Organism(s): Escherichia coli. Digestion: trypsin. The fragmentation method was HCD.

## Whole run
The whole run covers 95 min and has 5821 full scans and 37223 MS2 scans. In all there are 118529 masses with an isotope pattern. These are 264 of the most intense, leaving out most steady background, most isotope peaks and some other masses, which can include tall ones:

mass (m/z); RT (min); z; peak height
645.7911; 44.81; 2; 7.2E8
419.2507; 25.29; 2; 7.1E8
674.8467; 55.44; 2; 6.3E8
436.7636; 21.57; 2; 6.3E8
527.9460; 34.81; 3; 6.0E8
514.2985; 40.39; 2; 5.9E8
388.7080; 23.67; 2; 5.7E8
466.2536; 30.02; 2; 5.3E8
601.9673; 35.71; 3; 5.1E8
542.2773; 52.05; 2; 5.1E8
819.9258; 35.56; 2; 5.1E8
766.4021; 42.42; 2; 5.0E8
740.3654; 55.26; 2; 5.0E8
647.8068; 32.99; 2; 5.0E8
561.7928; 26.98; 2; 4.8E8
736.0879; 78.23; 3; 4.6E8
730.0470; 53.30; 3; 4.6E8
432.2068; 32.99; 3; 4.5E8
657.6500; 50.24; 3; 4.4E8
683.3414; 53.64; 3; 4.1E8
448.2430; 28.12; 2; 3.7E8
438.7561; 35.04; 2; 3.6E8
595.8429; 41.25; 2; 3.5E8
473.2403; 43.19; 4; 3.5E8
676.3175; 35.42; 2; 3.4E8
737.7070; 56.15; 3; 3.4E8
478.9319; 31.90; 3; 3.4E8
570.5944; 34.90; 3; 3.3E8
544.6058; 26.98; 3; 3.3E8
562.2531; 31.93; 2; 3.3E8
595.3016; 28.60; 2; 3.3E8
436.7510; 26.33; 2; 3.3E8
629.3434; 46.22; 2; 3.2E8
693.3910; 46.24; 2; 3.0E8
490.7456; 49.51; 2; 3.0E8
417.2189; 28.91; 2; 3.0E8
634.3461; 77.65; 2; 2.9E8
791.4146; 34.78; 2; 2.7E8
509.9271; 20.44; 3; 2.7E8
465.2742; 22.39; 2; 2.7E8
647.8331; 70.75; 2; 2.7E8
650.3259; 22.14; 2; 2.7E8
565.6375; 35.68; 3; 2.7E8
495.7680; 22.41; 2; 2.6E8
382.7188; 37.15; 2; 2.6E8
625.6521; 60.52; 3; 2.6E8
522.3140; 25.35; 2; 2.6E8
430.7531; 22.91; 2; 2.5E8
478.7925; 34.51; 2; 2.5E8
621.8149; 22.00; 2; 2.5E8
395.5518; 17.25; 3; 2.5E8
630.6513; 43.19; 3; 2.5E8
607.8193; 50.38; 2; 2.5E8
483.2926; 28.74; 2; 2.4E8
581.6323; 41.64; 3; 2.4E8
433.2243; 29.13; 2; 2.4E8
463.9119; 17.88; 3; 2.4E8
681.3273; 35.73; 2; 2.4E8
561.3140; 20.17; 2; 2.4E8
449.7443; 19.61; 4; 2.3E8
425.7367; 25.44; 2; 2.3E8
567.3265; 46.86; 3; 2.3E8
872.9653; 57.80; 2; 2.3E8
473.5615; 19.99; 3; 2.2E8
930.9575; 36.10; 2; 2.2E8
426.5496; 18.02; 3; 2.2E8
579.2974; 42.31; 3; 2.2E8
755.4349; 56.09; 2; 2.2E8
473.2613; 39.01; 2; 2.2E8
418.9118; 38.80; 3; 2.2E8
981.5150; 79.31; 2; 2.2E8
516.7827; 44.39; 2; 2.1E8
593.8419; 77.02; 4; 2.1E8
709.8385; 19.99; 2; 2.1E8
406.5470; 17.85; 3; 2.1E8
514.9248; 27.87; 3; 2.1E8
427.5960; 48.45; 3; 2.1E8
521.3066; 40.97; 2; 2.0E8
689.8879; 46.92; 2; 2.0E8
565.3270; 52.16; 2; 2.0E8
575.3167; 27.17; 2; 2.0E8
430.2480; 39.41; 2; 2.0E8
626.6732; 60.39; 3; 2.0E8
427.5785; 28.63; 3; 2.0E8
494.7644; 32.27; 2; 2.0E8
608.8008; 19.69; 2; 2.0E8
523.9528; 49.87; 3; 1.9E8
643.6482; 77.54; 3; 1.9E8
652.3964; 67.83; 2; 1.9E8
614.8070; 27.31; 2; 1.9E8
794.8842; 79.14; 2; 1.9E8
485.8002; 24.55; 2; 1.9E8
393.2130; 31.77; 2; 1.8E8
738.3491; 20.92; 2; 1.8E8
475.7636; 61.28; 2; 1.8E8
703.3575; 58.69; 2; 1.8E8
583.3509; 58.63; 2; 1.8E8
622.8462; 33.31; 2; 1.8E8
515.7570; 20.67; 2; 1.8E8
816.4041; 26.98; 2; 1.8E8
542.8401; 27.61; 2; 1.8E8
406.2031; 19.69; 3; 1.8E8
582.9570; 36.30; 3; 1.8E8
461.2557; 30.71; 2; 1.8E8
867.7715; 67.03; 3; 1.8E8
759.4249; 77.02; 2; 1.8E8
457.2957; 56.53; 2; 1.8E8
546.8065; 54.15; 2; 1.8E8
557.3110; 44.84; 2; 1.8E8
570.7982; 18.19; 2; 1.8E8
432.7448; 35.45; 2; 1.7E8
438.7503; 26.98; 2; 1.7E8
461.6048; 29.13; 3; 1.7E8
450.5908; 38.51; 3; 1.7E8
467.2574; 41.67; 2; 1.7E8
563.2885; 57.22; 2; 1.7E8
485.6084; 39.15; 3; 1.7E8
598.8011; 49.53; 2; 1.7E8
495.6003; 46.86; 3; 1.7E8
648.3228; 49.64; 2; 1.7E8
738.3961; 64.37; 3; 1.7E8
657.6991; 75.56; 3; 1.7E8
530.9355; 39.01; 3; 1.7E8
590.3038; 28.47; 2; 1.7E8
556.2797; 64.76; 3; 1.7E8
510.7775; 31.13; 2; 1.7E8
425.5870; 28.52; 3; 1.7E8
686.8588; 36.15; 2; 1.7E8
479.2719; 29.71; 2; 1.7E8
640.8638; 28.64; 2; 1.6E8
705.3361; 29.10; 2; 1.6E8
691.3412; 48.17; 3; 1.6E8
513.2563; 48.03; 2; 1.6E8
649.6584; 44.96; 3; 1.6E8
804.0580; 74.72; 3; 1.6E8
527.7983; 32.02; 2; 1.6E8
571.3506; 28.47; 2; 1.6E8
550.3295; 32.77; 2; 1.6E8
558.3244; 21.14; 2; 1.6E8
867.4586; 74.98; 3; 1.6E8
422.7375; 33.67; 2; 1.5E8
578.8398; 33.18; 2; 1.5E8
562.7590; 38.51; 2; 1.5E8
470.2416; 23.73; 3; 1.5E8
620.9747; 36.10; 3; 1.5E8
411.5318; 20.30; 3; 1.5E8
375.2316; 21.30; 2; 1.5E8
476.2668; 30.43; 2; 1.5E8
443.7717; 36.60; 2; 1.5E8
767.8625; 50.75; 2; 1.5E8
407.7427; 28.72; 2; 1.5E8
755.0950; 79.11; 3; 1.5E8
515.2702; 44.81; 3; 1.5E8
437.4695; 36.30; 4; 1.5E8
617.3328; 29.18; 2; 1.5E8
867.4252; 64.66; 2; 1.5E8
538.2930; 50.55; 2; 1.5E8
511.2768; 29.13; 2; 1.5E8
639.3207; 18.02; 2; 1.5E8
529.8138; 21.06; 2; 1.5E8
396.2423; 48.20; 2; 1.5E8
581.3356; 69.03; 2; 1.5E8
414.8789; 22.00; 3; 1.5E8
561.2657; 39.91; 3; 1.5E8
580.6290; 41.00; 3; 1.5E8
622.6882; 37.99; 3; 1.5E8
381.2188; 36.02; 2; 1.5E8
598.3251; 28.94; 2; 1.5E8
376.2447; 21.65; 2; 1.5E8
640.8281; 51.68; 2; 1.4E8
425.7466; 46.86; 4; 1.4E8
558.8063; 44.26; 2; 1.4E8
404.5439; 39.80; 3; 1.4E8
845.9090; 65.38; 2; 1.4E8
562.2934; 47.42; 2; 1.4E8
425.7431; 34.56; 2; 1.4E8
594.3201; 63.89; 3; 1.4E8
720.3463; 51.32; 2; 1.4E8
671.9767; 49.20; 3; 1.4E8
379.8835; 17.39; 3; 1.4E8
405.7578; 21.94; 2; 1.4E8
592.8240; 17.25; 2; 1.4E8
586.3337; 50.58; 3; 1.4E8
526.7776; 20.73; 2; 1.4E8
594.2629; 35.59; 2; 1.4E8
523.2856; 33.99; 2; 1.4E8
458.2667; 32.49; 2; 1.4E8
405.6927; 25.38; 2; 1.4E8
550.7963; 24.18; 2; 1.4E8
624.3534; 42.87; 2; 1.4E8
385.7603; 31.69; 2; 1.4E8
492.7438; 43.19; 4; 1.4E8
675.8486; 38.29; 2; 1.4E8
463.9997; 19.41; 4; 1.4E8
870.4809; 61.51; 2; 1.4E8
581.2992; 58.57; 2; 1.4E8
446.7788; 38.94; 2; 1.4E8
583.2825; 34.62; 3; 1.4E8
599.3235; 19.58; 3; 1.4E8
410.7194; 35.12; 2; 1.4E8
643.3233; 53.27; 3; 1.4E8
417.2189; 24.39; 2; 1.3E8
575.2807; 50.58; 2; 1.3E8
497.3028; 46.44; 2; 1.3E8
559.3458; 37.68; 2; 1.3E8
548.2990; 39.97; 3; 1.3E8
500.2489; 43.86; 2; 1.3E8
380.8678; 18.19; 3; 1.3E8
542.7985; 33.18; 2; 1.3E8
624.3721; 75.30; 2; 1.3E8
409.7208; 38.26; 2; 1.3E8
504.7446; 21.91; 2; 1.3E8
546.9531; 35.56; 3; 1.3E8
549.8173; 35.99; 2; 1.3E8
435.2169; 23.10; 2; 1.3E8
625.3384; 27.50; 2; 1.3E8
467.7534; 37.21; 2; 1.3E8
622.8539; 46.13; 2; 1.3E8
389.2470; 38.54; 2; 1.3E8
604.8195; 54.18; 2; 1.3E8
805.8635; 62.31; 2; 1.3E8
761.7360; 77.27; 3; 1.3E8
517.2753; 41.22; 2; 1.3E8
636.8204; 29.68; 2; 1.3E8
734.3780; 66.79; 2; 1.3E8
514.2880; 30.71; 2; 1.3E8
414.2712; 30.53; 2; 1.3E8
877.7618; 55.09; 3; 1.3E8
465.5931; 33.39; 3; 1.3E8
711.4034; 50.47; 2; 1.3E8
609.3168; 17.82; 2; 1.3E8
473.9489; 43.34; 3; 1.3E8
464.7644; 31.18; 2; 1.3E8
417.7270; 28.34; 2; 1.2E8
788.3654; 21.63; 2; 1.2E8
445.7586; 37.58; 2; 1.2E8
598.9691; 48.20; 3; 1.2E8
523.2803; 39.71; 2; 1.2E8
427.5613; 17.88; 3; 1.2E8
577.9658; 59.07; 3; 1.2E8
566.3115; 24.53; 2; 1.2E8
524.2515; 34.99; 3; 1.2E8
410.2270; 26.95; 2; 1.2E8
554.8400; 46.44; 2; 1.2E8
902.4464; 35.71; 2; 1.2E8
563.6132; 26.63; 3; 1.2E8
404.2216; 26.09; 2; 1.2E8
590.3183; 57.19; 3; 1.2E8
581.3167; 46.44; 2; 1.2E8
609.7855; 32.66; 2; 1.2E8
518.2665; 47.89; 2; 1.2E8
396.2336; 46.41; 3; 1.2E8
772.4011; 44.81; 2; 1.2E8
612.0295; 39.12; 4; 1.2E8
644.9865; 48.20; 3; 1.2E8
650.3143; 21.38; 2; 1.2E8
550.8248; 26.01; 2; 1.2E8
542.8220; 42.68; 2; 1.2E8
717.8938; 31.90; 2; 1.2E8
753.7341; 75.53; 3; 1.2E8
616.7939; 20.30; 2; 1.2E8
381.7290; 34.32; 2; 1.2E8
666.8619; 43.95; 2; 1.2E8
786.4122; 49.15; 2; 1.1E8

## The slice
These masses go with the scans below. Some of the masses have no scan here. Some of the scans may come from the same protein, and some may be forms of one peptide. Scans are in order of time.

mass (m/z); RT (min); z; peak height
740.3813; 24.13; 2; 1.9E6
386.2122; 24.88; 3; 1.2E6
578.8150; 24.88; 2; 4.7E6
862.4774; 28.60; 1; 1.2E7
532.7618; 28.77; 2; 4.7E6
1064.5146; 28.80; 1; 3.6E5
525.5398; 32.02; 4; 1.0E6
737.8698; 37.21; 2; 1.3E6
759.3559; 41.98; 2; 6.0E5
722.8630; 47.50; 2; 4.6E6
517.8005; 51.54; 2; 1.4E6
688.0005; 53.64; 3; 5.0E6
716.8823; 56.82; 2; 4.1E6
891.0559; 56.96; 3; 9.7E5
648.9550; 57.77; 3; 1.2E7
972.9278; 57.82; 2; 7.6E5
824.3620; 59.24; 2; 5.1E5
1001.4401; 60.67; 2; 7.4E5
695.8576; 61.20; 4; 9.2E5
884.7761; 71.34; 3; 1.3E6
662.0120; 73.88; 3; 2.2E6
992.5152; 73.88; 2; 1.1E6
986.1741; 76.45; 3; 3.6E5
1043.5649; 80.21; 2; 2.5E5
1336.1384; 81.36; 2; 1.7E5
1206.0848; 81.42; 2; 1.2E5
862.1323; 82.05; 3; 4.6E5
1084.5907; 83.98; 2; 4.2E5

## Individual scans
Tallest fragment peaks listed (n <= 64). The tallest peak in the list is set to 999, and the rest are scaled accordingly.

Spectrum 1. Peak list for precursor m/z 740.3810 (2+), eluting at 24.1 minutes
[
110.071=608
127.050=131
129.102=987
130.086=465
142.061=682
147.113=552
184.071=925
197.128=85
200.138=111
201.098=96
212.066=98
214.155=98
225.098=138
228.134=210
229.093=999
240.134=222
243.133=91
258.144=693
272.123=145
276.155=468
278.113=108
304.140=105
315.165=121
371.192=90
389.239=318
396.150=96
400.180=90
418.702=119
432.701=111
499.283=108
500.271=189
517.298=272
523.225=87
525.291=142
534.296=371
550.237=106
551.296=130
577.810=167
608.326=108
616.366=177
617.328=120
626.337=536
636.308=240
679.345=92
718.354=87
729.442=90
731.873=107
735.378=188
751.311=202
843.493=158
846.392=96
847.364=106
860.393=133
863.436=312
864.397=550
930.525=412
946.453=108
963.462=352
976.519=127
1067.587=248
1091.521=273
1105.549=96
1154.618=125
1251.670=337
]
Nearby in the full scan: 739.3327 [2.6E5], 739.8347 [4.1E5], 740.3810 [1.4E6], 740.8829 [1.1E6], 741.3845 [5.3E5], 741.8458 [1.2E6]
Peak labels: 147.113 is y1 +K; 276.155 is y2 +E; 389.239 is y3 +I; 517.298 is y4 +Q; 616.366 is y5 +V; 843.493 is y7 +NL; 930.525 is y8 +S; 1067.587 is y9 +H; 534.296 is y9^2; 1154.618 is y10 +S; 577.810 is y10^2; 1251.670 is y11 +P; 626.337 is y11^2; 229.093 is b2 +[Carbamidomethyl]-GN; 550.237 is b5 +PSH; 751.311 is b7 +SN; 864.397 is b8 +L; 432.701 is b8^2; 963.462 is b9 +V; 1091.521 is b10 +Q; 129.102 is y1-18; 130.086 is y1-17; 258.144 is y2-18; 499.283 is y4-18; 500.271 is y4-17; 525.291 is y9-18^2; 617.328 is y11-18^2; 212.066 is b2-17; 396.150 is b4-17; 846.392 is b8-18; 847.364 is b8-17; 201.098 is a2; 731.873 is precursor-17^2; 200.138 is int(NL-28); 225.098 is int(SH); 228.134 is int(NL); 243.133 is int(IE); 315.165 is int(SNL); 371.192 is int(QIE); 523.225 is int(PSHSN); 636.308 is int(PSHSNL); 110.071 is imm(H)
Best hit: [Carbamidomethyl]-GNPSHSNLVQIEK
Assignment confidence: fair
Other possibilities: none
Source protein: Probable dimethyl sulfoxide reductase chain YnfF (ynfF, P77783), if the peptide is right

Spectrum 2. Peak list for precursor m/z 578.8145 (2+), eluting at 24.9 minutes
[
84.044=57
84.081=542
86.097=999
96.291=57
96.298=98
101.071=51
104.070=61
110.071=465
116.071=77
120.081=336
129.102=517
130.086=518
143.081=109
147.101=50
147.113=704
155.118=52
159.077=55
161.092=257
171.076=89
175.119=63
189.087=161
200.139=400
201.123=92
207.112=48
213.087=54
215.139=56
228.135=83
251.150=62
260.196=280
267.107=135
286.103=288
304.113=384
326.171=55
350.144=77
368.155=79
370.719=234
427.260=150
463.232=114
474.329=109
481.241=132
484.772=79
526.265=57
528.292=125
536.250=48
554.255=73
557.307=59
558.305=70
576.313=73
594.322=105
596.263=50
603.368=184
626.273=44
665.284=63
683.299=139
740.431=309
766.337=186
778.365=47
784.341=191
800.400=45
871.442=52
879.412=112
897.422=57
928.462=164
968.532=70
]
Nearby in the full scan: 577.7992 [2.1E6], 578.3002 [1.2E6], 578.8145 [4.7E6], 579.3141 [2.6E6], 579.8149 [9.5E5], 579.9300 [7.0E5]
Peak labels: 147.113 is y1 +K; 260.196 is y2 +I; 474.329 is y4 +TI; 603.368 is y5 +E; 740.431 is y6 +H; 370.719 is y6^2; 427.260 is y7^2 +I; 968.532 is y8 +D; 484.772 is y8^2; 528.292 is y9^2 +S; 189.087 is b2 +TS; 304.113 is b3 +D; 554.255 is b5 +IH; 683.299 is b6 +E; 784.341 is b7 +T; 897.422 is b8 +I; 129.102 is y1-18; 130.086 is y1-17; 171.076 is b2-18; 286.103 is b3-18; 536.250 is b5-18; 665.284 is b6-18; 766.337 is b7-18; 879.412 is b8-18; 161.092 is a2; 526.265 is a5; 215.139 is int(TI); 251.150 is int(IH); 267.107 is int(HE); 350.144 is int(HET-18); 368.155 is int(HET); 481.241 is int(IHET); 84.044 is imm(E-18); 84.081 is imm(K-17); 86.097 is imm(L/I); 110.071 is imm(H)
Best hit: TSDIHETIIK
Assignment confidence: firm
Other possibilities: none
Source protein: Ribonucleoside-diphosphate reductase 1 subunit alpha (nrdA, P00452)

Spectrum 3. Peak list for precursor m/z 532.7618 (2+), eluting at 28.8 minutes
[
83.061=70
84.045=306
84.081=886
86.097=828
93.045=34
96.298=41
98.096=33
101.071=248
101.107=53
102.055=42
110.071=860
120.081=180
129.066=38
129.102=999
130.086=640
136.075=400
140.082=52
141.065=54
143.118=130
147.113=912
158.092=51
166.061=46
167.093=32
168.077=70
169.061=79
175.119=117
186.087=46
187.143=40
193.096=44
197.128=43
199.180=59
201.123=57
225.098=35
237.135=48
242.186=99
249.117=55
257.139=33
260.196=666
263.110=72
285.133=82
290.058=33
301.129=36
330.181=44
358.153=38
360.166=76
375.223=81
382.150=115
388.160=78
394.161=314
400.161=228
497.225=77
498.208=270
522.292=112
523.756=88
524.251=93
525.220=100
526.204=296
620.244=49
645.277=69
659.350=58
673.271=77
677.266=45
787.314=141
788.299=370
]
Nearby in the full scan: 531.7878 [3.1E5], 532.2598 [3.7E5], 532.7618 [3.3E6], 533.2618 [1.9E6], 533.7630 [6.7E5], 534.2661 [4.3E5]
Peak labels: 147.113 is y1 +K; 260.196 is y2 +L; 375.223 is y3 +D; 522.292 is y4 +F; 659.350 is y5 +H; 330.181 is y5^2; 186.087 is b2 +QG; 129.102 is y1-18; 130.086 is y1-17; 242.186 is y2-18; 168.077 is b2-18; 169.061 is b2-17; 225.098 is b3-18; 388.160 is b4-18; 525.220 is b5-18; 526.204 is b5-17; 263.110 is b5-18^2; 673.271 is b6-17; 787.314 is b7-18; 788.299 is b7-17; 394.161 is b7-18^2; 101.071 is a1; 158.092 is a2; 523.756 is precursor-18^2; 524.251 is precursor-17^2; 257.139 is int(HF-28); 285.133 is int(HF); 301.129 is int(YH); 358.153 is int(GYH); 400.161 is int(HFD); 84.045 is imm(Q-17); 84.081 is imm(K-17); 86.097 is imm(L/I); 101.107 is imm(K); 110.071 is imm(H); 120.081 is imm(F); 136.075 is imm(Y)
Best hit: QGGYHFDLK
Assignment confidence: firm
Other possibilities: none
Source protein: Iron-sulfur cluster assembly protein CyaY (cyaY, P27838)

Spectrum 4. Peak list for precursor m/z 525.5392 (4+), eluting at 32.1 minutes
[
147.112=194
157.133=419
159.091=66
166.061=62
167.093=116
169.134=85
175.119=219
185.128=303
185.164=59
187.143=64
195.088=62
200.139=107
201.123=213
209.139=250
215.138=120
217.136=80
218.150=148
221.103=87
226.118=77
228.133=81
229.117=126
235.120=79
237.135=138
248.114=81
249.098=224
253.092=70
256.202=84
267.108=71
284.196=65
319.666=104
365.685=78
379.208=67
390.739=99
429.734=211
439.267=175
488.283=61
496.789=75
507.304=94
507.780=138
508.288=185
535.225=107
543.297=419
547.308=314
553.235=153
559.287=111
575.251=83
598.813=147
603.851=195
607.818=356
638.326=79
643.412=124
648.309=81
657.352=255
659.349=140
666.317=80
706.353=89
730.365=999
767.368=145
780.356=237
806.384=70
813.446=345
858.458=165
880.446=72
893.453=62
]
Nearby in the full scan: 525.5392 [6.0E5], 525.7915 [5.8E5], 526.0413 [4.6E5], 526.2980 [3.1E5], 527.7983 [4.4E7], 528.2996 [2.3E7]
Peak labels: 147.112 is y1 +K; 218.150 is y2 +A; 496.789 is y9^2; 547.308 is y10^2 +T; 603.851 is y11^2 +L; 553.235 is b6; 666.317 is b7 +I; 780.356 is b8 +N; 893.453 is b9 +I; 200.139 is y2-18; 201.123 is y2-17; 535.225 is b6-18; 648.309 is b7-18; 638.326 is a7
Best hit: VDHGGSINILTSHRPSPLAK
Assignment confidence: good
Other possibilities: none
Source protein: Probable dimethyl sulfoxide reductase chain YnfF (ynfF, P77783)

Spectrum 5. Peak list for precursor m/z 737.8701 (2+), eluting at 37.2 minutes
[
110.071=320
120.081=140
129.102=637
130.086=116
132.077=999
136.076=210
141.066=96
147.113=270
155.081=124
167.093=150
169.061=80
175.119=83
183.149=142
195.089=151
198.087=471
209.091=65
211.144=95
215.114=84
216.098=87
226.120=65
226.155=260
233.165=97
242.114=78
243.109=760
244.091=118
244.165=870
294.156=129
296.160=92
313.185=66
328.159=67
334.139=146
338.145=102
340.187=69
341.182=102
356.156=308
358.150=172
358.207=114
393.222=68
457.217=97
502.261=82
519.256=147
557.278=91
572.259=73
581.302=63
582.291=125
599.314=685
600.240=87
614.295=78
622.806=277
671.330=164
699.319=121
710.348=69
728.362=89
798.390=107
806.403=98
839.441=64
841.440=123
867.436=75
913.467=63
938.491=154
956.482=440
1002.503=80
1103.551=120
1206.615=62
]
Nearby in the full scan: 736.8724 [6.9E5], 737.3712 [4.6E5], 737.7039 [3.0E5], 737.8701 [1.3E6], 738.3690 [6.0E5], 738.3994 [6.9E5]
Peak labels: 175.119 is y1 +R; 956.482 is y8; 1103.551 is y9 +F; 244.091 is b2 +[Carbamidomethyl]-AD; 519.256 is b4 +KF; 216.098 is a2; 120.081 is imm(F); 136.076 is imm(Y)
Best hit: [Carbamidomethyl]-ADKFPYVGTTYR
Assignment confidence: speculative
Other possibilities: AD[Carbamidomethyl]KFPYVGTTYR (speculative)
The fragments leave the site open.
Source protein: Formate dehydrogenase-O major subunit (fdoG, P32176), if the peptide is right

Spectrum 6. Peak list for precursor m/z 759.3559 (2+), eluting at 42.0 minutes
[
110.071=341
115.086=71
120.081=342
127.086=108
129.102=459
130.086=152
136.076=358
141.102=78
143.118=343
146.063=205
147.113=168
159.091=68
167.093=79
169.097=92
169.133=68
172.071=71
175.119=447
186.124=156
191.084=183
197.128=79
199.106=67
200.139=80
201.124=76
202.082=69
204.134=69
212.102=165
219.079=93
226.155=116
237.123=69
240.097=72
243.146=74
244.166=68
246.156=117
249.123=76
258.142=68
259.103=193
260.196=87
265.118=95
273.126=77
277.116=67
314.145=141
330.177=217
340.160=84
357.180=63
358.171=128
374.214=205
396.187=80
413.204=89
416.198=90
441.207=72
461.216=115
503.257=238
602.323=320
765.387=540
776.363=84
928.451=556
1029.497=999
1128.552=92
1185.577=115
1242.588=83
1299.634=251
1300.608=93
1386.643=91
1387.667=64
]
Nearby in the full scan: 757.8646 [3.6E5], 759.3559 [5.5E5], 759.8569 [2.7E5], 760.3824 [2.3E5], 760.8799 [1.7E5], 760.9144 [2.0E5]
Peak labels: 175.119 is y1 +R; 246.156 is y2 +A; 374.214 is y3 +Q; 503.257 is y4 +E; 602.323 is y5 +V; 765.387 is y6 +Y; 928.451 is y7 +Y; 1029.497 is y8 +T; 1185.577 is y10 +GV; 1299.634 is y12 +GG; 219.079 is b2 +MS; 191.084 is a2; 172.071 is int(GGG); 201.124 is int(VT); 202.082 is int(SGG); 237.123 is int(TY-28); 258.142 is int(GVT); 259.103 is int(SGGG); 265.118 is int(TY); 136.076 is imm(Y)
Best hit: MSGGGVTYYVEQAR
Assignment confidence: firm
Other possibilities: none
Source protein: Probable dimethyl sulfoxide reductase chain YnfF (ynfF, P77783)

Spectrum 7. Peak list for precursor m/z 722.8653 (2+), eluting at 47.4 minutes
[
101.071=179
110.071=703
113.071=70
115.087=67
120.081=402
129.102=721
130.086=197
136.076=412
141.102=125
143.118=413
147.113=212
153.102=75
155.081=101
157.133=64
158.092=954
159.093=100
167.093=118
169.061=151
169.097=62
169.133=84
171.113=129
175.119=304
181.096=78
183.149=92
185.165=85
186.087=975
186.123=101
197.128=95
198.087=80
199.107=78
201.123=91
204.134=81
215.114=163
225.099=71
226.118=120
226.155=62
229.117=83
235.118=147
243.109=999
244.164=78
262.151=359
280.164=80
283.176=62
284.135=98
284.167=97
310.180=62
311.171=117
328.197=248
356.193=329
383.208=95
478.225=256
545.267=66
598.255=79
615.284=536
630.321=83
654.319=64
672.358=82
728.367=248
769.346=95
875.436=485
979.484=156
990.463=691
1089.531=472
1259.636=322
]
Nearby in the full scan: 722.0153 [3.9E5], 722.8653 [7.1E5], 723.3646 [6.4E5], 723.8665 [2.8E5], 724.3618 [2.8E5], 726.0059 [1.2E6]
Peak labels: 175.119 is y1 +R; 262.151 is y2 +S; 478.225 is y4 +SE; 615.284 is y5 +H; 728.367 is y6 +I; 875.436 is y7 +F; 990.463 is y8 +D; 1089.531 is y9 +V; 545.267 is y9^2; 1259.636 is y11 +GL; 630.321 is y11^2; 186.087 is b2 +[Carbamidomethyl]-GA; 243.109 is b3 +G; 356.193 is b4 +L; 598.255 is y5-17; 225.099 is b3-18; 158.092 is a2; 215.114 is a3; 328.197 is a4; 143.118 is int(GL-28); 171.113 is int(GL); 110.071 is imm(H); 120.081 is imm(F)
Best hit: [Carbamidomethyl]-GAGLVDFIHSESR
Assignment confidence: fair
Other possibilities: none
Source protein: Formate dehydrogenase-O major subunit (fdoG, P32176), if the peptide is right

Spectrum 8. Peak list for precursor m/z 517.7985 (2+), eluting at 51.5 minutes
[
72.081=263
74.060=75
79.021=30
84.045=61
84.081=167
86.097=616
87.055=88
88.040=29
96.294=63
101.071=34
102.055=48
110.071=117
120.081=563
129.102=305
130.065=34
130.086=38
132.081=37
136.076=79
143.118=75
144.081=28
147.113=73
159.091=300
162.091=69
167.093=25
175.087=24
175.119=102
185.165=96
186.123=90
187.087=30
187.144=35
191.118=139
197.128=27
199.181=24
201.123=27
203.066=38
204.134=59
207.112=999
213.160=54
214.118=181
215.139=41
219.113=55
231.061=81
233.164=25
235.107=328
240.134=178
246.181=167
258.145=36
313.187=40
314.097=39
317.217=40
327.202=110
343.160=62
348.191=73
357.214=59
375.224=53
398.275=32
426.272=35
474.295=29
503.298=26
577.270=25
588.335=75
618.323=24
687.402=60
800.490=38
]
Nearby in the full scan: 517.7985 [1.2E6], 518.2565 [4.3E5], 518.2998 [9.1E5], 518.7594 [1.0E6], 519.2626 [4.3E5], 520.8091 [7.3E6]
Peak labels: 246.181 is y2 +KV; 375.224 is y3 +E; 474.295 is y4 +V; 588.335 is y5 +N; 687.402 is y6 +V; 800.490 is y7 +L; 235.107 is b2 +SF; 348.191 is b3 +L; 357.214 is y3-18; 207.112 is a2; 185.165 is int(LV-28); 186.123 is int(VN-28); 213.160 is int(LV); 214.118 is int(VN); 240.134 is int(EK-18); 258.145 is int(EK); 313.187 is int(VNV); 327.202 is int(LVN); 343.160 is int(NVE); 426.272 is int(LVNV); 72.081 is imm(V); 84.045 is imm(E-18); 84.081 is imm(K-17); 86.097 is imm(L/I); 87.055 is imm(N); 102.055 is imm(E); 120.081 is imm(F)
Best hit: SFLVNVEKV
Assignment confidence: firm
Other possibilities: none
Source protein: Formate dehydrogenase-O major subunit (fdoG, P32176)

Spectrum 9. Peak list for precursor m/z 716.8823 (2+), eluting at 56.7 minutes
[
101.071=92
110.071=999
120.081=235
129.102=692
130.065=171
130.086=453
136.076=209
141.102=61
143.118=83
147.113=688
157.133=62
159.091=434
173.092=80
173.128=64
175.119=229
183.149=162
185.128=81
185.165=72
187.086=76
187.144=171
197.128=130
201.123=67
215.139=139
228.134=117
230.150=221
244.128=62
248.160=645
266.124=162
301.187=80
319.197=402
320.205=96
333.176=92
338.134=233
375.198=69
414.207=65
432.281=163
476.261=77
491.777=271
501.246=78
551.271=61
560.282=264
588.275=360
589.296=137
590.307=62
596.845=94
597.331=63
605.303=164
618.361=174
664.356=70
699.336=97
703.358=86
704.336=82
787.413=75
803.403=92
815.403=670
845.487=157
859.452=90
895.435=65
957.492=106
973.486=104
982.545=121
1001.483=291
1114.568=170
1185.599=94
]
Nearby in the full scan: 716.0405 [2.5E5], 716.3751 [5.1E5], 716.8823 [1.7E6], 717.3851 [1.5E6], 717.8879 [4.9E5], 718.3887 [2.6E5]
Peak labels: 147.113 is y1 +K; 248.160 is y2 +T; 319.197 is y3 +A; 432.281 is y4 +L; 618.361 is y5 +W; 845.487 is y7 +QV; 982.545 is y8 +H; 491.777 is y8^2; 596.845 is y10^2 +PL; 338.134 is b3 +[Gln->pyro-Glu]-QEP; 588.275 is b5 +LH; 815.403 is b7 +QV; 1001.483 is b8 +W; 501.246 is b8^2; 1114.568 is b9 +L; 1185.599 is b10 +A; 129.102 is y1-18; 130.086 is y1-17; 230.150 is y2-18; 301.187 is y3-18; 560.282 is a5; 787.413 is a7; 973.486 is a8; 157.133 is int(LA-28); 173.092 is int(AT); 185.128 is int(LA); 228.134 is int(QV); 266.124 is int(HQ); 476.261 is int(PLHQ); 551.271 is int(HQVW); 101.071 is imm(Q); 110.071 is imm(H); 159.091 is imm(W)
Best hit: [Gln->pyro-Glu]-QEPLHQVWLATK
Assignment confidence: firm
Other possibilities: none
Source protein: Iron-sulfur cluster assembly protein CyaY (cyaY, P27838)

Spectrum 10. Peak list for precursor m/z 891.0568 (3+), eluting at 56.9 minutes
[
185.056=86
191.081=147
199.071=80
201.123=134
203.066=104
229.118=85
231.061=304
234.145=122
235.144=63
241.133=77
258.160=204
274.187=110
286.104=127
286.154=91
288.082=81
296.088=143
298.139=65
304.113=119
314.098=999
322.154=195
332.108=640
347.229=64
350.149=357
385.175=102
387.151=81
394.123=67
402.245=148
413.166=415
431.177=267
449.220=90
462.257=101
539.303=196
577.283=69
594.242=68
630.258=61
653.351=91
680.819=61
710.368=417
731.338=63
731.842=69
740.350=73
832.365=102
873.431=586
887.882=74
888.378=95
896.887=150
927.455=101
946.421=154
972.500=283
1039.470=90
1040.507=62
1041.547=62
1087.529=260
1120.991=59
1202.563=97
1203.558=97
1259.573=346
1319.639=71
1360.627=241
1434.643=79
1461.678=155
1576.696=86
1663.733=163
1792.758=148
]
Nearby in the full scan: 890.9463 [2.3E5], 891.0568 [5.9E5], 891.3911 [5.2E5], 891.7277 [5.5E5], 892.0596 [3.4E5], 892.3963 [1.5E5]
Peak labels: 274.187 is y2 +VR; 402.245 is y3 +Q; 539.303 is y4 +H; 653.351 is y5 +N; 710.368 is y6 +G; 873.431 is y7 +Y; 972.500 is y8 +V; 1087.529 is y9 +D; 1202.563 is y10 +D; 1259.573 is y11 +G; 1360.627 is y12 +T; 680.819 is y12^2; 1461.678 is y13 +T; 731.338 is y13^2; 1576.696 is y14 +D; 1663.733 is y15 +S; 832.365 is y15^2; 1792.758 is y16 +E; 896.887 is y16^2; 946.421 is y17^2 +V; 1039.470 is y18^2 +W; 1120.991 is y19^2 +Y; 231.061 is b2 +DD; 332.108 is b3 +T; 431.177 is b4 +V; 594.242 is b5 +Y; 887.882 is y16-18^2; 888.378 is y16-17^2; 314.098 is b3-18; 413.166 is b4-18; 203.066 is a2; 304.113 is a3; 201.123 is int(TV); 229.118 is int(VE); 258.160 is int(WV-28); 286.154 is int(WV); 288.082 is int(GDD); 322.154 is int(YW-28); 350.149 is int(YW); 387.151 is int(GDDV); 449.220 is int(VYW); 731.842 is y13^2+i; 1203.558 is y10+i
Best hit: DDTVYWVESDTTGDDVYGNHQVR
Assignment confidence: firm
Other possibilities: none
Source protein: Probable dimethyl sulfoxide reductase chain YnfF (ynfF, P77783)

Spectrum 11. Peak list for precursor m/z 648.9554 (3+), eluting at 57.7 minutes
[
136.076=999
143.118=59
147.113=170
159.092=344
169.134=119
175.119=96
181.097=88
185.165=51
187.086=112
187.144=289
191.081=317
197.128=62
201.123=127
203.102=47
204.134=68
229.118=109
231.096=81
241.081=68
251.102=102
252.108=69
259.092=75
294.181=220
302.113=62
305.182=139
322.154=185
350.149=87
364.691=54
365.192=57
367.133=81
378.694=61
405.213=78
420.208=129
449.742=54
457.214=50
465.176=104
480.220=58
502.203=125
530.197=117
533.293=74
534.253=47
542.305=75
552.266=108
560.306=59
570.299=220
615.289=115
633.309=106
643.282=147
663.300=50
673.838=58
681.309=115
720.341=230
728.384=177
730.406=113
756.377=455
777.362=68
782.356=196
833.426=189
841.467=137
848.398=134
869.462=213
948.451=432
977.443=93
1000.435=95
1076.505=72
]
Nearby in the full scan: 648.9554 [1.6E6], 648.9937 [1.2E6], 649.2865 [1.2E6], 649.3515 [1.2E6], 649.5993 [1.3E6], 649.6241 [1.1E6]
Peak labels: 147.113 is y1 +K; 294.181 is y2 +F; 552.266 is y4 +EE; 681.309 is y5 +E; 782.356 is y6 +T; 530.197 is b4; 643.282 is b5 +L; 1000.435 is b8 +LED; 405.213 is y3-18; 534.253 is y4-18; 663.300 is y5-18; 251.102 is a2; 502.203 is a4; 615.289 is a5; 365.192 is int(NHL); 367.133 is int(DNH); 480.220 is int(DNHL); 136.076 is imm(Y)
Best hit: YDNHLLEDYTEEEFK
Assignment confidence: firm
Other possibilities: none
Source protein: Ribonucleoside-diphosphate reductase 1 subunit alpha (nrdA, P00452)

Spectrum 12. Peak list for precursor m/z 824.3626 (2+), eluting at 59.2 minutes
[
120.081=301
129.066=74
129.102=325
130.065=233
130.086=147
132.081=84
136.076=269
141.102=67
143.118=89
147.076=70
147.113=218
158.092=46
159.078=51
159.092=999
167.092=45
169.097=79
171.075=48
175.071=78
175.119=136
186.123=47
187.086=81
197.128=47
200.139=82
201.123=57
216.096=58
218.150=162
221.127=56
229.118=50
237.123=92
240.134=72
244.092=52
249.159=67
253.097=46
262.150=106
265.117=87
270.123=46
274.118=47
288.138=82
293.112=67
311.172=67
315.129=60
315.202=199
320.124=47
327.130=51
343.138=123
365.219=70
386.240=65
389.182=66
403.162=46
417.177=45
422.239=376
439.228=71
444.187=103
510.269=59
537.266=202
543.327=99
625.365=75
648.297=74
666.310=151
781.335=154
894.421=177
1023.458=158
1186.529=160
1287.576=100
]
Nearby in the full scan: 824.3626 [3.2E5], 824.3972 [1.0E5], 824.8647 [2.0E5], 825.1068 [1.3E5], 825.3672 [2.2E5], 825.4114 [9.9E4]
Peak labels: 147.113 is y1 +K; 218.150 is y2 +A; 365.219 is y3 +F; 422.239 is y4 +G; 537.266 is y5 +N[Deamidated]; 666.310 is y6 +E; 781.335 is y7 +D; 894.421 is y8 +L; 1023.458 is y9 +E; 1186.529 is y10 +Y; 1287.576 is y11 +T; 175.071 is b2 +SS; 129.102 is y1-18; 130.086 is y1-17; 200.139 is y2-18; 201.123 is y2-17; 648.297 is y6-18; 343.138 is b3-18; 444.187 is b4-18; 147.076 is a2; 229.118 is int(LD); 237.123 is int(TY-28); 265.117 is int(TY); 274.118 is int(SW); 293.112 is int(YE); 320.124 is int(N[Deamidated]GF); 120.081 is imm(F); 136.076 is imm(Y); 159.092 is imm(W)
Best hit: SSWTYELDEN[Deamidated]GFAK
Assignment confidence: firm
Other possibilities: none
Source protein: Formate dehydrogenase-O major subunit (fdoG, P32176)

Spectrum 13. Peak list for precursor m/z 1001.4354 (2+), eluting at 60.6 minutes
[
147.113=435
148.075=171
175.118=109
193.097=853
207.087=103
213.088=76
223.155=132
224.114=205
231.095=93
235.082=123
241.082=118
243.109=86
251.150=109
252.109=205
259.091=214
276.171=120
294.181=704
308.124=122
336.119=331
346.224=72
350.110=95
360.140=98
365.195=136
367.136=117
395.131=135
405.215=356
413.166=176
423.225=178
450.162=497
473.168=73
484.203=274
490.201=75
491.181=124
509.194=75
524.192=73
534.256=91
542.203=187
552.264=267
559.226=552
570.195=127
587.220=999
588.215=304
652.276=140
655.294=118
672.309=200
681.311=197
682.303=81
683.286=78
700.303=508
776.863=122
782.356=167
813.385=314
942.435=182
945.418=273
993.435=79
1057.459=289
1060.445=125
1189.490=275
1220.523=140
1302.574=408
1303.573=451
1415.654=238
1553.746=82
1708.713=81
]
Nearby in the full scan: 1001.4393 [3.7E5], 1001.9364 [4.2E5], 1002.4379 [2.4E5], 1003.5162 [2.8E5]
Compared with scan 11, the neutral mass is about 57.01 Da heavier. Shared peaks include scan 11's y1, y2, y4, y5 and y6. Shifted by that mass: scan 11's b4 to 587.220, b5 to 700.303, b8 to 1057.459.
Peak labels: 147.113 is y1 +K; 294.181 is y2 +F; 423.225 is y3 +E; 552.264 is y4 +E; 681.311 is y5 +E; 782.356 is y6 +T; 945.418 is y7 +Y; 1060.445 is y8 +D; 1189.490 is y9 +E; 1302.574 is y10 +L; 1415.654 is y11 +L; 776.863 is y12^2 +H; 336.119 is b2 +[Carbamidomethyl]-YD; 450.162 is b3 +N; 587.220 is b4 +H; 700.303 is b5 +L; 813.385 is b6 +L; 942.435 is b7 +E; 1057.459 is b8 +D; 1220.523 is b9 +Y; 1708.713 is b13; 276.171 is y2-18; 405.215 is y3-18; 534.256 is y4-18; 570.195 is b4-17; 682.303 is b5-18; 683.286 is b5-17; 1303.573 is b10-18; 652.276 is b10-18^2; 193.097 is a1; 308.124 is a2; 559.226 is a4; 672.309 is a5; 213.088 is int(TE-18); 223.155 is int(HL-28); 224.114 is int(NH-28); 231.095 is int(TE); 241.082 is int(EE-18); 251.150 is int(HL); 252.109 is int(NH); 259.091 is int(EE); 360.140 is int(TEE); 365.195 is int(NHL); 367.136 is int(DNH)
Best hit: [Carbamidomethyl]-YDNHLLEDYTEEEFK
Assignment confidence: fair
Other possibilities: none
Source protein: Ribonucleoside-diphosphate reductase 1 subunit alpha (nrdA, P00452), if the peptide is right

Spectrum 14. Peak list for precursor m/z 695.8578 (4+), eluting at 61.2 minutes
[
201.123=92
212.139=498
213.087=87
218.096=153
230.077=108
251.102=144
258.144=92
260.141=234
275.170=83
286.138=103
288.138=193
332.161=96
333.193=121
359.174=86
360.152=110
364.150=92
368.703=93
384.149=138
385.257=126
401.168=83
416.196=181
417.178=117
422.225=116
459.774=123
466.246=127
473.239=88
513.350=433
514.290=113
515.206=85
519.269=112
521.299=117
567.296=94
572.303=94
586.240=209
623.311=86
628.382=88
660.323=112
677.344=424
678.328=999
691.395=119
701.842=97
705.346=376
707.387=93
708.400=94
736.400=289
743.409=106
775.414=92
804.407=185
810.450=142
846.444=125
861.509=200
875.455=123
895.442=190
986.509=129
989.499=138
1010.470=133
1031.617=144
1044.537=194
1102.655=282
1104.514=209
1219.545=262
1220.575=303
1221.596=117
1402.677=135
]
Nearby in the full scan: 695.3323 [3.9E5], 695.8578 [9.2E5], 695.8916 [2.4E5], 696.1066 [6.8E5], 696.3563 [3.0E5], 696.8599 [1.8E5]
Peak labels: 513.350 is y4; 628.382 is y5 +D; 743.409 is y6 +D; 986.509 is y8 +GW; 1402.677 is y12; 701.842 is y12^2; 846.444 is y22^3; 736.400 is b6; 368.703 is b6^2; 708.400 is a6
Best hit: KDEIIHPLPAYTPGFDGWDDPLRK
Assignment confidence: good
Other possibilities: none
Source protein: Probable dimethyl sulfoxide reductase chain YnfF (ynfF, P77783)

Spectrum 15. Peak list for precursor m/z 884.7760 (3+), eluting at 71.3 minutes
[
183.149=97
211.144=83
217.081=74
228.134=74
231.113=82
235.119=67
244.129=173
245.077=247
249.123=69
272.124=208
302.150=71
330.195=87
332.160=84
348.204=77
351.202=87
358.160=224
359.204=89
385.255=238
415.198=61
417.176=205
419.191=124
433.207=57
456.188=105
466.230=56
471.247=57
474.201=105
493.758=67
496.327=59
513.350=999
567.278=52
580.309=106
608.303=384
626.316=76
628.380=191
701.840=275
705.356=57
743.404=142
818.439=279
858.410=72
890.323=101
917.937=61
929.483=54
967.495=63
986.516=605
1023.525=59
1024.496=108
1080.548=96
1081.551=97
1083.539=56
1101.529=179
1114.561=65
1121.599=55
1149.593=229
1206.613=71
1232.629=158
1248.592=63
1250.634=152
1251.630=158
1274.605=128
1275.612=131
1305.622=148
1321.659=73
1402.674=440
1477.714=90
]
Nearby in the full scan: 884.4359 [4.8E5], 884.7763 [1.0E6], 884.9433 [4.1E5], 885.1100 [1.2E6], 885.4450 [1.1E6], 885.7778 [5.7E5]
Relative to scan 14, this peptide measures about 128.10 Da lighter. The peaks in common include that scan's y4, y5, y6, y12 and y12^2. Shifted by that mass: that scan's b6 to 608.303 (b5 here).
Peak labels: 513.350 is y4; 628.380 is y5 +D; 743.404 is y6 +D; 929.483 is y7 +W; 493.758 is y8^2 +G; 1101.529 is y9 +D; 1248.592 is y10 +F; 1305.622 is y11 +G; 1402.674 is y12 +P; 701.840 is y12^2; 917.937 is y16^2; 245.077 is b2 +DE; 358.160 is b3 +I; 471.247 is b4 +I; 608.303 is b5 +H; 705.356 is b6 +P; 818.439 is b7 +L; 1149.593 is b10 +PAY; 1250.634 is b11 +T; 496.327 is y4-17; 1232.629 is b11-18; 217.081 is a2; 580.309 is a5; 1121.599 is a10; 183.149 is int(PL-28); 211.144 is int(PL); 235.119 is int(HP); 302.150 is int(PGF); 332.160 is int(PAY); 348.204 is int(IHP); 417.176 is int(PGFD); 419.191 is int(YTPG); 433.207 is int(PAYT); 474.201 is int(PGFDG); 1251.630 is b11+i
Best hit: DEIIHPLPAYTPGFDGWDDPLRK
Assignment confidence: firm
Other possibilities: none
Source protein: Probable dimethyl sulfoxide reductase chain YnfF (ynfF, P77783)

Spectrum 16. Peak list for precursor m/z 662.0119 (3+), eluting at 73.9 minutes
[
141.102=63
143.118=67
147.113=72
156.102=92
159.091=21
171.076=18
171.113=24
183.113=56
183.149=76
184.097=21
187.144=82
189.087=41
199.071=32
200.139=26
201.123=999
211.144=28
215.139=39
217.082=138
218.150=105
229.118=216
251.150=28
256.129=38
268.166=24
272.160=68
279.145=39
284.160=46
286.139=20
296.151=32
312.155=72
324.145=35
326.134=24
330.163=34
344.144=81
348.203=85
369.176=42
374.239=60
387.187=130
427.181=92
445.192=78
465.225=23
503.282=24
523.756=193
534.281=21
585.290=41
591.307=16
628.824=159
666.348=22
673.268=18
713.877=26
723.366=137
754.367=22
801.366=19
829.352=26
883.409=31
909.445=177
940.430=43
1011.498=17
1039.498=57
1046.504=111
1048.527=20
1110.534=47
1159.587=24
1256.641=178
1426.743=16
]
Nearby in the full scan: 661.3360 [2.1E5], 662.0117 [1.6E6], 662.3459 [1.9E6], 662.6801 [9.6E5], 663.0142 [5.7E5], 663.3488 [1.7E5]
Peak labels: 147.113 is y1 +K; 218.150 is y2 +A; 374.239 is y4 +GV; 503.282 is y5 +E; 666.348 is y6 +Y; 723.366 is y7 +G; 909.445 is y8 +W; 1046.504 is y9 +H; 523.756 is y9^2; 1159.587 is y10 +I; 1256.641 is y11 +P; 628.824 is y11^2; 1426.743 is y13 +GI; 713.877 is y13^2; 229.118 is b2 +DI; 344.144 is b3 +D; 445.192 is b4 +T; 200.139 is y2-18; 326.134 is b3-18; 427.181 is b4-18; 201.123 is a2; 143.118 is int(IG-28); 171.113 is int(IG); 183.149 is int(IP-28); 187.144 is int(TI-28); 189.087 is int(DT-28); 199.071 is int(DT-18); 211.144 is int(IP); 215.139 is int(TI); 217.082 is int(DT); 251.150 is int(IH); 268.166 is int(GIP); 272.160 is int(TIG); 286.139 is int(EGV); 296.151 is int(HW-28); 312.155 is int(IDT-18); 324.145 is int(HW); 330.163 is int(IDT); 348.203 is int(PIH); 387.187 is int(DTIG); 534.281 is int(PIHW); 591.307 is int(PIHWG); 754.367 is int(PIHWGY); 159.091 is imm(W)
Best hit: DIDTIGIPIHWGYEGVAK
Assignment confidence: firm
Other possibilities: none
Source protein: Formate dehydrogenase-O major subunit (fdoG, P32176)

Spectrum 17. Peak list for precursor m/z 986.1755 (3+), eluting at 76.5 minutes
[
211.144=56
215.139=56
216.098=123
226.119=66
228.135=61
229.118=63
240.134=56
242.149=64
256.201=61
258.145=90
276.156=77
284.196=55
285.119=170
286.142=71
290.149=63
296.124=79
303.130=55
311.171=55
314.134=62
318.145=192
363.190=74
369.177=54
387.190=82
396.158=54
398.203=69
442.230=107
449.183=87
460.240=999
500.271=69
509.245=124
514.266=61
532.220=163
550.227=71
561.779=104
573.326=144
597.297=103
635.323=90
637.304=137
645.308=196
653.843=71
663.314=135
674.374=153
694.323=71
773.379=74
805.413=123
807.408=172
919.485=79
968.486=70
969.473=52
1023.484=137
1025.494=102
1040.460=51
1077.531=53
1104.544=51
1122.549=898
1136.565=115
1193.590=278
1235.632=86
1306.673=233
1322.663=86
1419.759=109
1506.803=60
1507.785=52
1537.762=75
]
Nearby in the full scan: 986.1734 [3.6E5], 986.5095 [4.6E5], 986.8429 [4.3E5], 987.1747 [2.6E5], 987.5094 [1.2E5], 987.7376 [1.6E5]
Peak labels: 276.156 is y2 +EK; 363.190 is y3 +S; 460.240 is y4 +P; 573.326 is y5 +L; 674.374 is y6 +T; 805.413 is y7 +M; 968.486 is y8 +Y; 1025.494 is y9 +G; 1122.549 is y10 +P; 561.779 is y10^2; 1235.632 is y11 +L; 1322.663 is y12 +S; 1537.762 is y14 +SQ; 396.158 is b4; 509.245 is b5 +I; 637.304 is b6 +Q; 694.323 is b7 +G; 807.408 is b8 +L; 1023.484 is b10 +TD; 1136.565 is b11 +L; 1193.590 is b12 +G; 597.297 is b12^2; 1306.673 is b13 +L; 653.843 is b13^2; 1419.759 is b14 +L; 1506.803 is b15 +S; 258.145 is y2-18; 442.230 is y4-18; 1104.544 is y10-18; 211.144 is int(LP); 215.139 is int(LT); 216.098 is int(SQ); 228.135 is int(NI); 229.118 is int(DL); 242.149 is int(IQ); 284.196 is int(LGL); 285.119 is int(SQS-18); 296.124 is int(PSE-18); 303.130 is int(SQS); 314.134 is int(PSE); 318.145 is int(PGY); 387.190 is int(GLTD); 449.183 is int(PGYM); 663.314 is int(PGYMTL)
Best hit: GHSNIQGLTDLGLLSQSLPGYMTLPSEK
Assignment confidence: firm
Other possibilities: none
Source protein: Formate dehydrogenase-O major subunit (fdoG, P32176)

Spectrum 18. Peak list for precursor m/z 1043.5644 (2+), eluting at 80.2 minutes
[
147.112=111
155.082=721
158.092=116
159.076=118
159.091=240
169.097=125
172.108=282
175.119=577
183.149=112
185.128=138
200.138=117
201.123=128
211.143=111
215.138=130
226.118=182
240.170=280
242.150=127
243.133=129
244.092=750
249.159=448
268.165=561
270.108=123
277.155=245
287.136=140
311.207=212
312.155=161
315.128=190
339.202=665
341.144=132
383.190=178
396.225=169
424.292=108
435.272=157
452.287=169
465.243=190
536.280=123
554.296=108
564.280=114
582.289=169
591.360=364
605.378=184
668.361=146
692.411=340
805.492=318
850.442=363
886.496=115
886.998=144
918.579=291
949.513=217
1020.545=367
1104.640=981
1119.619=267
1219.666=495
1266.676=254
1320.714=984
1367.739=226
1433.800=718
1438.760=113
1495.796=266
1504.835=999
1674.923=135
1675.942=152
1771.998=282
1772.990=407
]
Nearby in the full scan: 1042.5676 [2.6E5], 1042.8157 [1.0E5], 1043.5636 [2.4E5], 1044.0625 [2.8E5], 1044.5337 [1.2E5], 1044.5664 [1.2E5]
Peak labels: 175.119 is y1 +R; 435.272 is y3 +FL; 605.378 is y5 +GI; 692.411 is y6 +S; 805.492 is y7 +L; 918.579 is y8 +I; 1104.640 is y10 +GE; 1219.666 is y11 +D; 1320.714 is y12 +T; 1433.800 is y13 +L; 1504.835 is y14 +A; 1674.923 is y16 +GI; 1771.998 is y17 +P; 886.496 is y17^2; 244.092 is b3 +GAD; 315.128 is b4 +A; 582.289 is b7 +PGI; 158.092 is y1-17; 564.280 is b7-18; 287.136 is a4; 554.296 is a7; 155.082 is int(PG); 169.097 is int(AP); 185.128 is int(IA); 201.123 is int(LS); 215.138 is int(LT); 226.118 is int(APG); 242.150 is int(GIA); 243.133 is int(EI); 268.165 is int(PGI); 339.202 is int(APGI); 341.144 is int(DAPG); 452.287 is int(PGIAL); 886.998 is y17^2+i; 1772.990 is y17+i
Best hit: GADAPGIALTDGEILSGIFLR
Assignment confidence: firm
Other possibilities: none
Source protein: Formate dehydrogenase-O major subunit (fdoG, P32176)

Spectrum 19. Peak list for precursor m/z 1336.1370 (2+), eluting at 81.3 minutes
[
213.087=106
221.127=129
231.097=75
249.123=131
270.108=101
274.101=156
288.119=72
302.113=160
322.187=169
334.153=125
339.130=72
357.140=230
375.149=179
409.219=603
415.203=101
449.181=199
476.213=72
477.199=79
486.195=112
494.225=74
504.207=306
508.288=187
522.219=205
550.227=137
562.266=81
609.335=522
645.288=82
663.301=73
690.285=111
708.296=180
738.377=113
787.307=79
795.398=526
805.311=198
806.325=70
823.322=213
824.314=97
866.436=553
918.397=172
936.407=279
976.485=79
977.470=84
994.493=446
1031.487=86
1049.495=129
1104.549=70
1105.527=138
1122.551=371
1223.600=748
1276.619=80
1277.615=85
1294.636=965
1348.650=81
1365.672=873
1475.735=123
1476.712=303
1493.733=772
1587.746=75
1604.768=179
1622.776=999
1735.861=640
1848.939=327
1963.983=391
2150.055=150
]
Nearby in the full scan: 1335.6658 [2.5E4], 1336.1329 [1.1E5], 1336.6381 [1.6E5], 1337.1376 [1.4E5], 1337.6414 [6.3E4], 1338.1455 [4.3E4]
Peak labels: 322.187 is y2 +FR; 409.219 is y3 +S; 508.288 is y4 +V; 609.335 is y5 +T; 738.377 is y6 +E; 795.398 is y7 +G; 866.436 is y8 +A; 994.493 is y9 +Q; 1122.551 is y10 +Q; 1223.600 is y11 +T; 1294.636 is y12 +A; 1365.672 is y13 +A; 1493.733 is y14 +Q; 1622.776 is y15 +E; 1735.861 is y16 +L; 1848.939 is y17 +L; 1963.983 is y18 +D; 2150.055 is y19 +W; 274.101 is b3 +SGE; 375.149 is b4 +T; 522.219 is b5 +F; 708.296 is b6 +W; 823.322 is b7 +D; 936.407 is b8 +L; 1049.495 is b9 +L; 976.485 is y9-18; 977.470 is y9-17; 1104.549 is y10-18; 1105.527 is y10-17; 1276.619 is y12-18; 1277.615 is y12-17; 1348.650 is y13-17; 1476.712 is y14-17; 1604.768 is y15-18; 357.140 is b4-18; 504.207 is b5-18; 690.285 is b6-18; 805.311 is b7-18; 918.397 is b8-18; 1031.487 is b9-18; 494.225 is a5; 213.087 is int(ET-18); 221.127 is int(TF-28); 231.097 is int(ET); 249.123 is int(TF); 270.108 is int(GET-18); 288.119 is int(GET); 302.113 is int(WD); 334.153 is int(FW); 449.181 is int(FWD); 550.227 is int(TFWD); 562.266 is int(FWDL)
Best hit: SGETFWDLLEQAATQQAGETVSFR
Assignment confidence: firm
Other possibilities: none
Source protein: Iron-sulfur cluster assembly protein CyaY (cyaY, P27838)

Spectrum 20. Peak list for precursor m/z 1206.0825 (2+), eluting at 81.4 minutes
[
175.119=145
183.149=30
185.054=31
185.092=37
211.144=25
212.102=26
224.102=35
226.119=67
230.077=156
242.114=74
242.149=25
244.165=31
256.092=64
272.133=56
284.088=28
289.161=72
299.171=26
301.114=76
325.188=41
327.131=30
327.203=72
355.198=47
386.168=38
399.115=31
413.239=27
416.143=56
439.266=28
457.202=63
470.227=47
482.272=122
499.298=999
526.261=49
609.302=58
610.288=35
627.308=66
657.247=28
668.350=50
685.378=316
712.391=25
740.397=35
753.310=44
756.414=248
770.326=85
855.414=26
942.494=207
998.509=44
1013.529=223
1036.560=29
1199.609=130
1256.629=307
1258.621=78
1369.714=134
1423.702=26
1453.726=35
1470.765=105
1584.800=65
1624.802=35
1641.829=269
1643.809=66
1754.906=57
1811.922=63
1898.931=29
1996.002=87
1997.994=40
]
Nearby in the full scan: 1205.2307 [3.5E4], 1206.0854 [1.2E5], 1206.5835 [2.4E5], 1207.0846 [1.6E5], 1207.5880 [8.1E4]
Peak labels: 175.119 is y1 +R; 289.161 is y2 +N; 499.298 is y4 +PL; 685.378 is y5 +W; 756.414 is y6 +A; 942.494 is y7 +W; 1013.529 is y8 +A; 1199.609 is y9 +W; 1256.629 is y10 +G; 1369.714 is y11 +L; 1470.765 is y12 +T; 1584.800 is y13 +N; 1641.829 is y14 +G; 1754.906 is y15 +L; 1811.922 is y16 +G; 1996.002 is y18 +PS; 998.509 is y18^2; 230.077 is b2 +DN; 301.114 is b3 +A; 416.143 is b4 +D; 657.247 is b7 +PSG; 770.326 is b8 +L; 272.133 is y2-17; 482.272 is y4-17; 668.350 is y5-17; 1453.726 is y12-17; 1624.802 is y14-17; 284.088 is b3-17; 399.115 is b4-17; 753.310 is b8-17; 183.149 is int(PL-28); 185.092 is int(PS); 211.144 is int(PL); 224.102 is int(PSG-18); 242.114 is int(PSG); 325.188 is int(PLN); 355.198 is int(PSGL); 526.261 is int(PSGLGN)
Best hit: DNADPSGLGNTLGWAWAWPLNR
Assignment confidence: firm
Other possibilities: none
Source protein: Formate dehydrogenase-O major subunit (fdoG, P32176)

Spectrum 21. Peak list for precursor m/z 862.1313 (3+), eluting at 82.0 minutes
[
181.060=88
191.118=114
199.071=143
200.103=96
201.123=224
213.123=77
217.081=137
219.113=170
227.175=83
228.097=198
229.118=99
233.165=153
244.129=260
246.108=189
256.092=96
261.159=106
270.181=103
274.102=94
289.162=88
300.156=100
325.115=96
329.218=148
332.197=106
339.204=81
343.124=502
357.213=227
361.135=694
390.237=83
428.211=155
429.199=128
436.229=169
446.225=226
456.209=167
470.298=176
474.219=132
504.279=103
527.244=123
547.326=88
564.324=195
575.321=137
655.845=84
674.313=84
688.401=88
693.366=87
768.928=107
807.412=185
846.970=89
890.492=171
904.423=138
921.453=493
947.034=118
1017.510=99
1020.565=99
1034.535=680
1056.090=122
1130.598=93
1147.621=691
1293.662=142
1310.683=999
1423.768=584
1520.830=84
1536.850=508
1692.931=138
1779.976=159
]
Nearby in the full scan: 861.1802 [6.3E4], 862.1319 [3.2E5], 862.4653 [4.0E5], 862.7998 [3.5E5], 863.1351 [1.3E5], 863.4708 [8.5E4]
Peak labels: 289.162 is y2 +NR; 436.229 is y3 +F; 564.324 is y4 +K; 693.366 is y5 +E; 807.412 is y6 +N; 921.453 is y7 +N; 1034.535 is y8 +L; 1147.621 is y9 +L; 1310.683 is y10 +Y; 655.845 is y10^2; 1423.768 is y11 +L; 1536.850 is y12 +L; 768.928 is y12^2; 1692.931 is y14 +GV; 846.970 is y14^2; 1779.976 is y15 +S; 890.492 is y15^2; 947.034 is y16^2 +L; 1020.565 is y17^2 +F; 1056.090 is y18^2 +A; 246.108 is b3 +SGT; 361.135 is b4 +D; 474.219 is b5 +I; 904.423 is y7-17; 1017.510 is y8-17; 1130.598 is y9-17; 1293.662 is y10-17; 228.097 is b3-18; 343.124 is b4-18; 456.209 is b5-18; 527.244 is b6-18; 674.313 is b7-18; 446.225 is a5; 191.118 is int(AF-28); 199.071 is int(TD-18); 201.123 is int(LS); 217.081 is int(TD); 219.113 is int(AF); 227.175 is int(LL); 229.118 is int(DI); 233.165 is int(FL-28); 244.129 is int(SGV); 256.092 is int(GTD-18); 261.159 is int(FL); 270.181 is int(GVL); 274.102 is int(GTD); 300.156 is int(DIA); 332.197 is int(IAF); 357.213 is int(LSGV); 390.237 is int(LLY); 504.279 is int(YLLN)
Best hit: SGTDIAFLSGVLLYLLNNEKFNR
Assignment confidence: firm
Other possibilities: none
Source protein: Formate dehydrogenase-O major subunit (fdoG, P32176)

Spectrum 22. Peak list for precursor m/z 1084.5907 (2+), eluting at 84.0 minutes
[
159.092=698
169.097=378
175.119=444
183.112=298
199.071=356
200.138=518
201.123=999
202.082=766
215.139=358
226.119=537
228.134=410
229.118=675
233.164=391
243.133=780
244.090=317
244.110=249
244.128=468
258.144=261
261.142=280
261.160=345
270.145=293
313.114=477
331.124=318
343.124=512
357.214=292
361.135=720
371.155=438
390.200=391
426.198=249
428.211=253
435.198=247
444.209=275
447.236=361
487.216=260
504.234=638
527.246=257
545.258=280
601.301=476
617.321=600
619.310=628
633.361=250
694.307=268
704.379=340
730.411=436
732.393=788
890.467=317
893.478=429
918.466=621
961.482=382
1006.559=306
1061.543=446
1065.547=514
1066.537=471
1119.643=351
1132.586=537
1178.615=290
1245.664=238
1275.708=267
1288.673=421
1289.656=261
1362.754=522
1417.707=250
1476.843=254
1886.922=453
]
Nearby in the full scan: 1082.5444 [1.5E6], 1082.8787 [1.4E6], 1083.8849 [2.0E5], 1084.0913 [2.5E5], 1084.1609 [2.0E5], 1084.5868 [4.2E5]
Peak labels: 390.200 is y3 +NEK; 504.234 is y4 +N; 617.321 is y5 +L; 730.411 is y6 +L; 893.478 is y7 +Y; 1006.559 is y8 +L; 1119.643 is y9 +L; 1275.708 is y11 +GV; 1362.754 is y12 +S; 361.135 is b4; 545.258 is b6 +IA; 258.144 is y2-18; 487.216 is y4-17; 343.124 is b4-18; 527.246 is b6-18; 226.119 is int(SGV-18); 244.128 is int(SGV); 357.214 is int(LSGV)
Best hit: SGTDIAFLSGVLLYLLNNEK with an M+1 precursor
Assignment confidence: firm
Other possibilities: none
Source protein: Formate dehydrogenase-O major subunit (fdoG, P32176)

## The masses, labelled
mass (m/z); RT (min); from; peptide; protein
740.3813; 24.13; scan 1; [Carbamidomethyl]-GNPSHSNLVQIEK (uncertain); ynfF, if the peptide is right
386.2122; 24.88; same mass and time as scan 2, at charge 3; TSDIHETIIK; nrdA
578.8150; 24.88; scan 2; TSDIHETIIK; nrdA
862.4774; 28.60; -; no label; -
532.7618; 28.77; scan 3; QGGYHFDLK; cyaY
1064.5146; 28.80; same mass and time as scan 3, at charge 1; QGGYHFDLK; cyaY
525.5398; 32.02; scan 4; VDHGGSINILTSHRPSPLAK; ynfF
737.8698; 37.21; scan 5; [Carbamidomethyl]-ADKFPYVGTTYR (only a guess); fdoG, if the peptide is right
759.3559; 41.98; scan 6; MSGGGVTYYVEQAR; ynfF
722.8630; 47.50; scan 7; [Carbamidomethyl]-GAGLVDFIHSESR (uncertain); fdoG, if the peptide is right
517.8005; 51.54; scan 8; SFLVNVEKV; fdoG
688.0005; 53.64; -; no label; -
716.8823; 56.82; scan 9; [Gln->pyro-Glu]-QEPLHQVWLATK; cyaY
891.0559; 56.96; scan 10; DDTVYWVESDTTGDDVYGNHQVR; ynfF
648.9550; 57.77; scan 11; YDNHLLEDYTEEEFK; nrdA
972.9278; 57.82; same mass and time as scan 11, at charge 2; YDNHLLEDYTEEEFK; nrdA
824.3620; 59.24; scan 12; SSWTYELDEN[Deamidated]GFAK; fdoG
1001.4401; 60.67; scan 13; [Carbamidomethyl]-YDNHLLEDYTEEEFK (uncertain); nrdA, if the peptide is right
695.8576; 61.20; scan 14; KDEIIHPLPAYTPGFDGWDDPLRK; ynfF
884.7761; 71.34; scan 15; DEIIHPLPAYTPGFDGWDDPLRK; ynfF
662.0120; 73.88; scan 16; DIDTIGIPIHWGYEGVAK; fdoG
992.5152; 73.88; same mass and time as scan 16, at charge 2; DIDTIGIPIHWGYEGVAK; fdoG
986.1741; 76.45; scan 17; GHSNIQGLTDLGLLSQSLPGYMTLPSEK; fdoG
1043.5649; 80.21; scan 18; GADAPGIALTDGEILSGIFLR; fdoG
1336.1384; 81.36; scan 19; SGETFWDLLEQAATQQAGETVSFR; cyaY
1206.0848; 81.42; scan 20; DNADPSGLGNTLGWAWAWPLNR; fdoG
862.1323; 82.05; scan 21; SGTDIAFLSGVLLYLLNNEKFNR; fdoG
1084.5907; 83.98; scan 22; SGTDIAFLSGVLLYLLNNEK with an M+1 precursor; fdoG

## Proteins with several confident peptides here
- Scans 2 and 11: 2 peptides of Ribonucleoside-diphosphate reductase 1 subunit alpha (nrdA, P00452). These scans cover residues 55-64 and 115-129 of its 761 residues. Scan 13 may belong here too.
- Scans 3, 9 and 19: 3 peptides of Iron-sulfur cluster assembly protein CyaY (cyaY, P27838). These scans cover residues 54-74 and 83-106 of its 106 residues.
- Scans 4, 6, 10, 14 and 15: 5 peptides of Probable dimethyl sulfoxide reductase chain YnfF (ynfF, P77783). These scans cover residues 75-97, 236-249, 659-682 and 774-793 of its 807 residues. Scan 1 may belong here too.
- Scans 8, 12, 16, 17, 18, 20, 21 and 22: 8 peptides of Formate dehydrogenase-O major subunit (fdoG, P32176). These scans cover residues 277-299, 336-349, 447-474, 639-659, 755-776, 967-984 and 1008-1016 of its 1016 residues. Scans 5 and 7 may belong here too.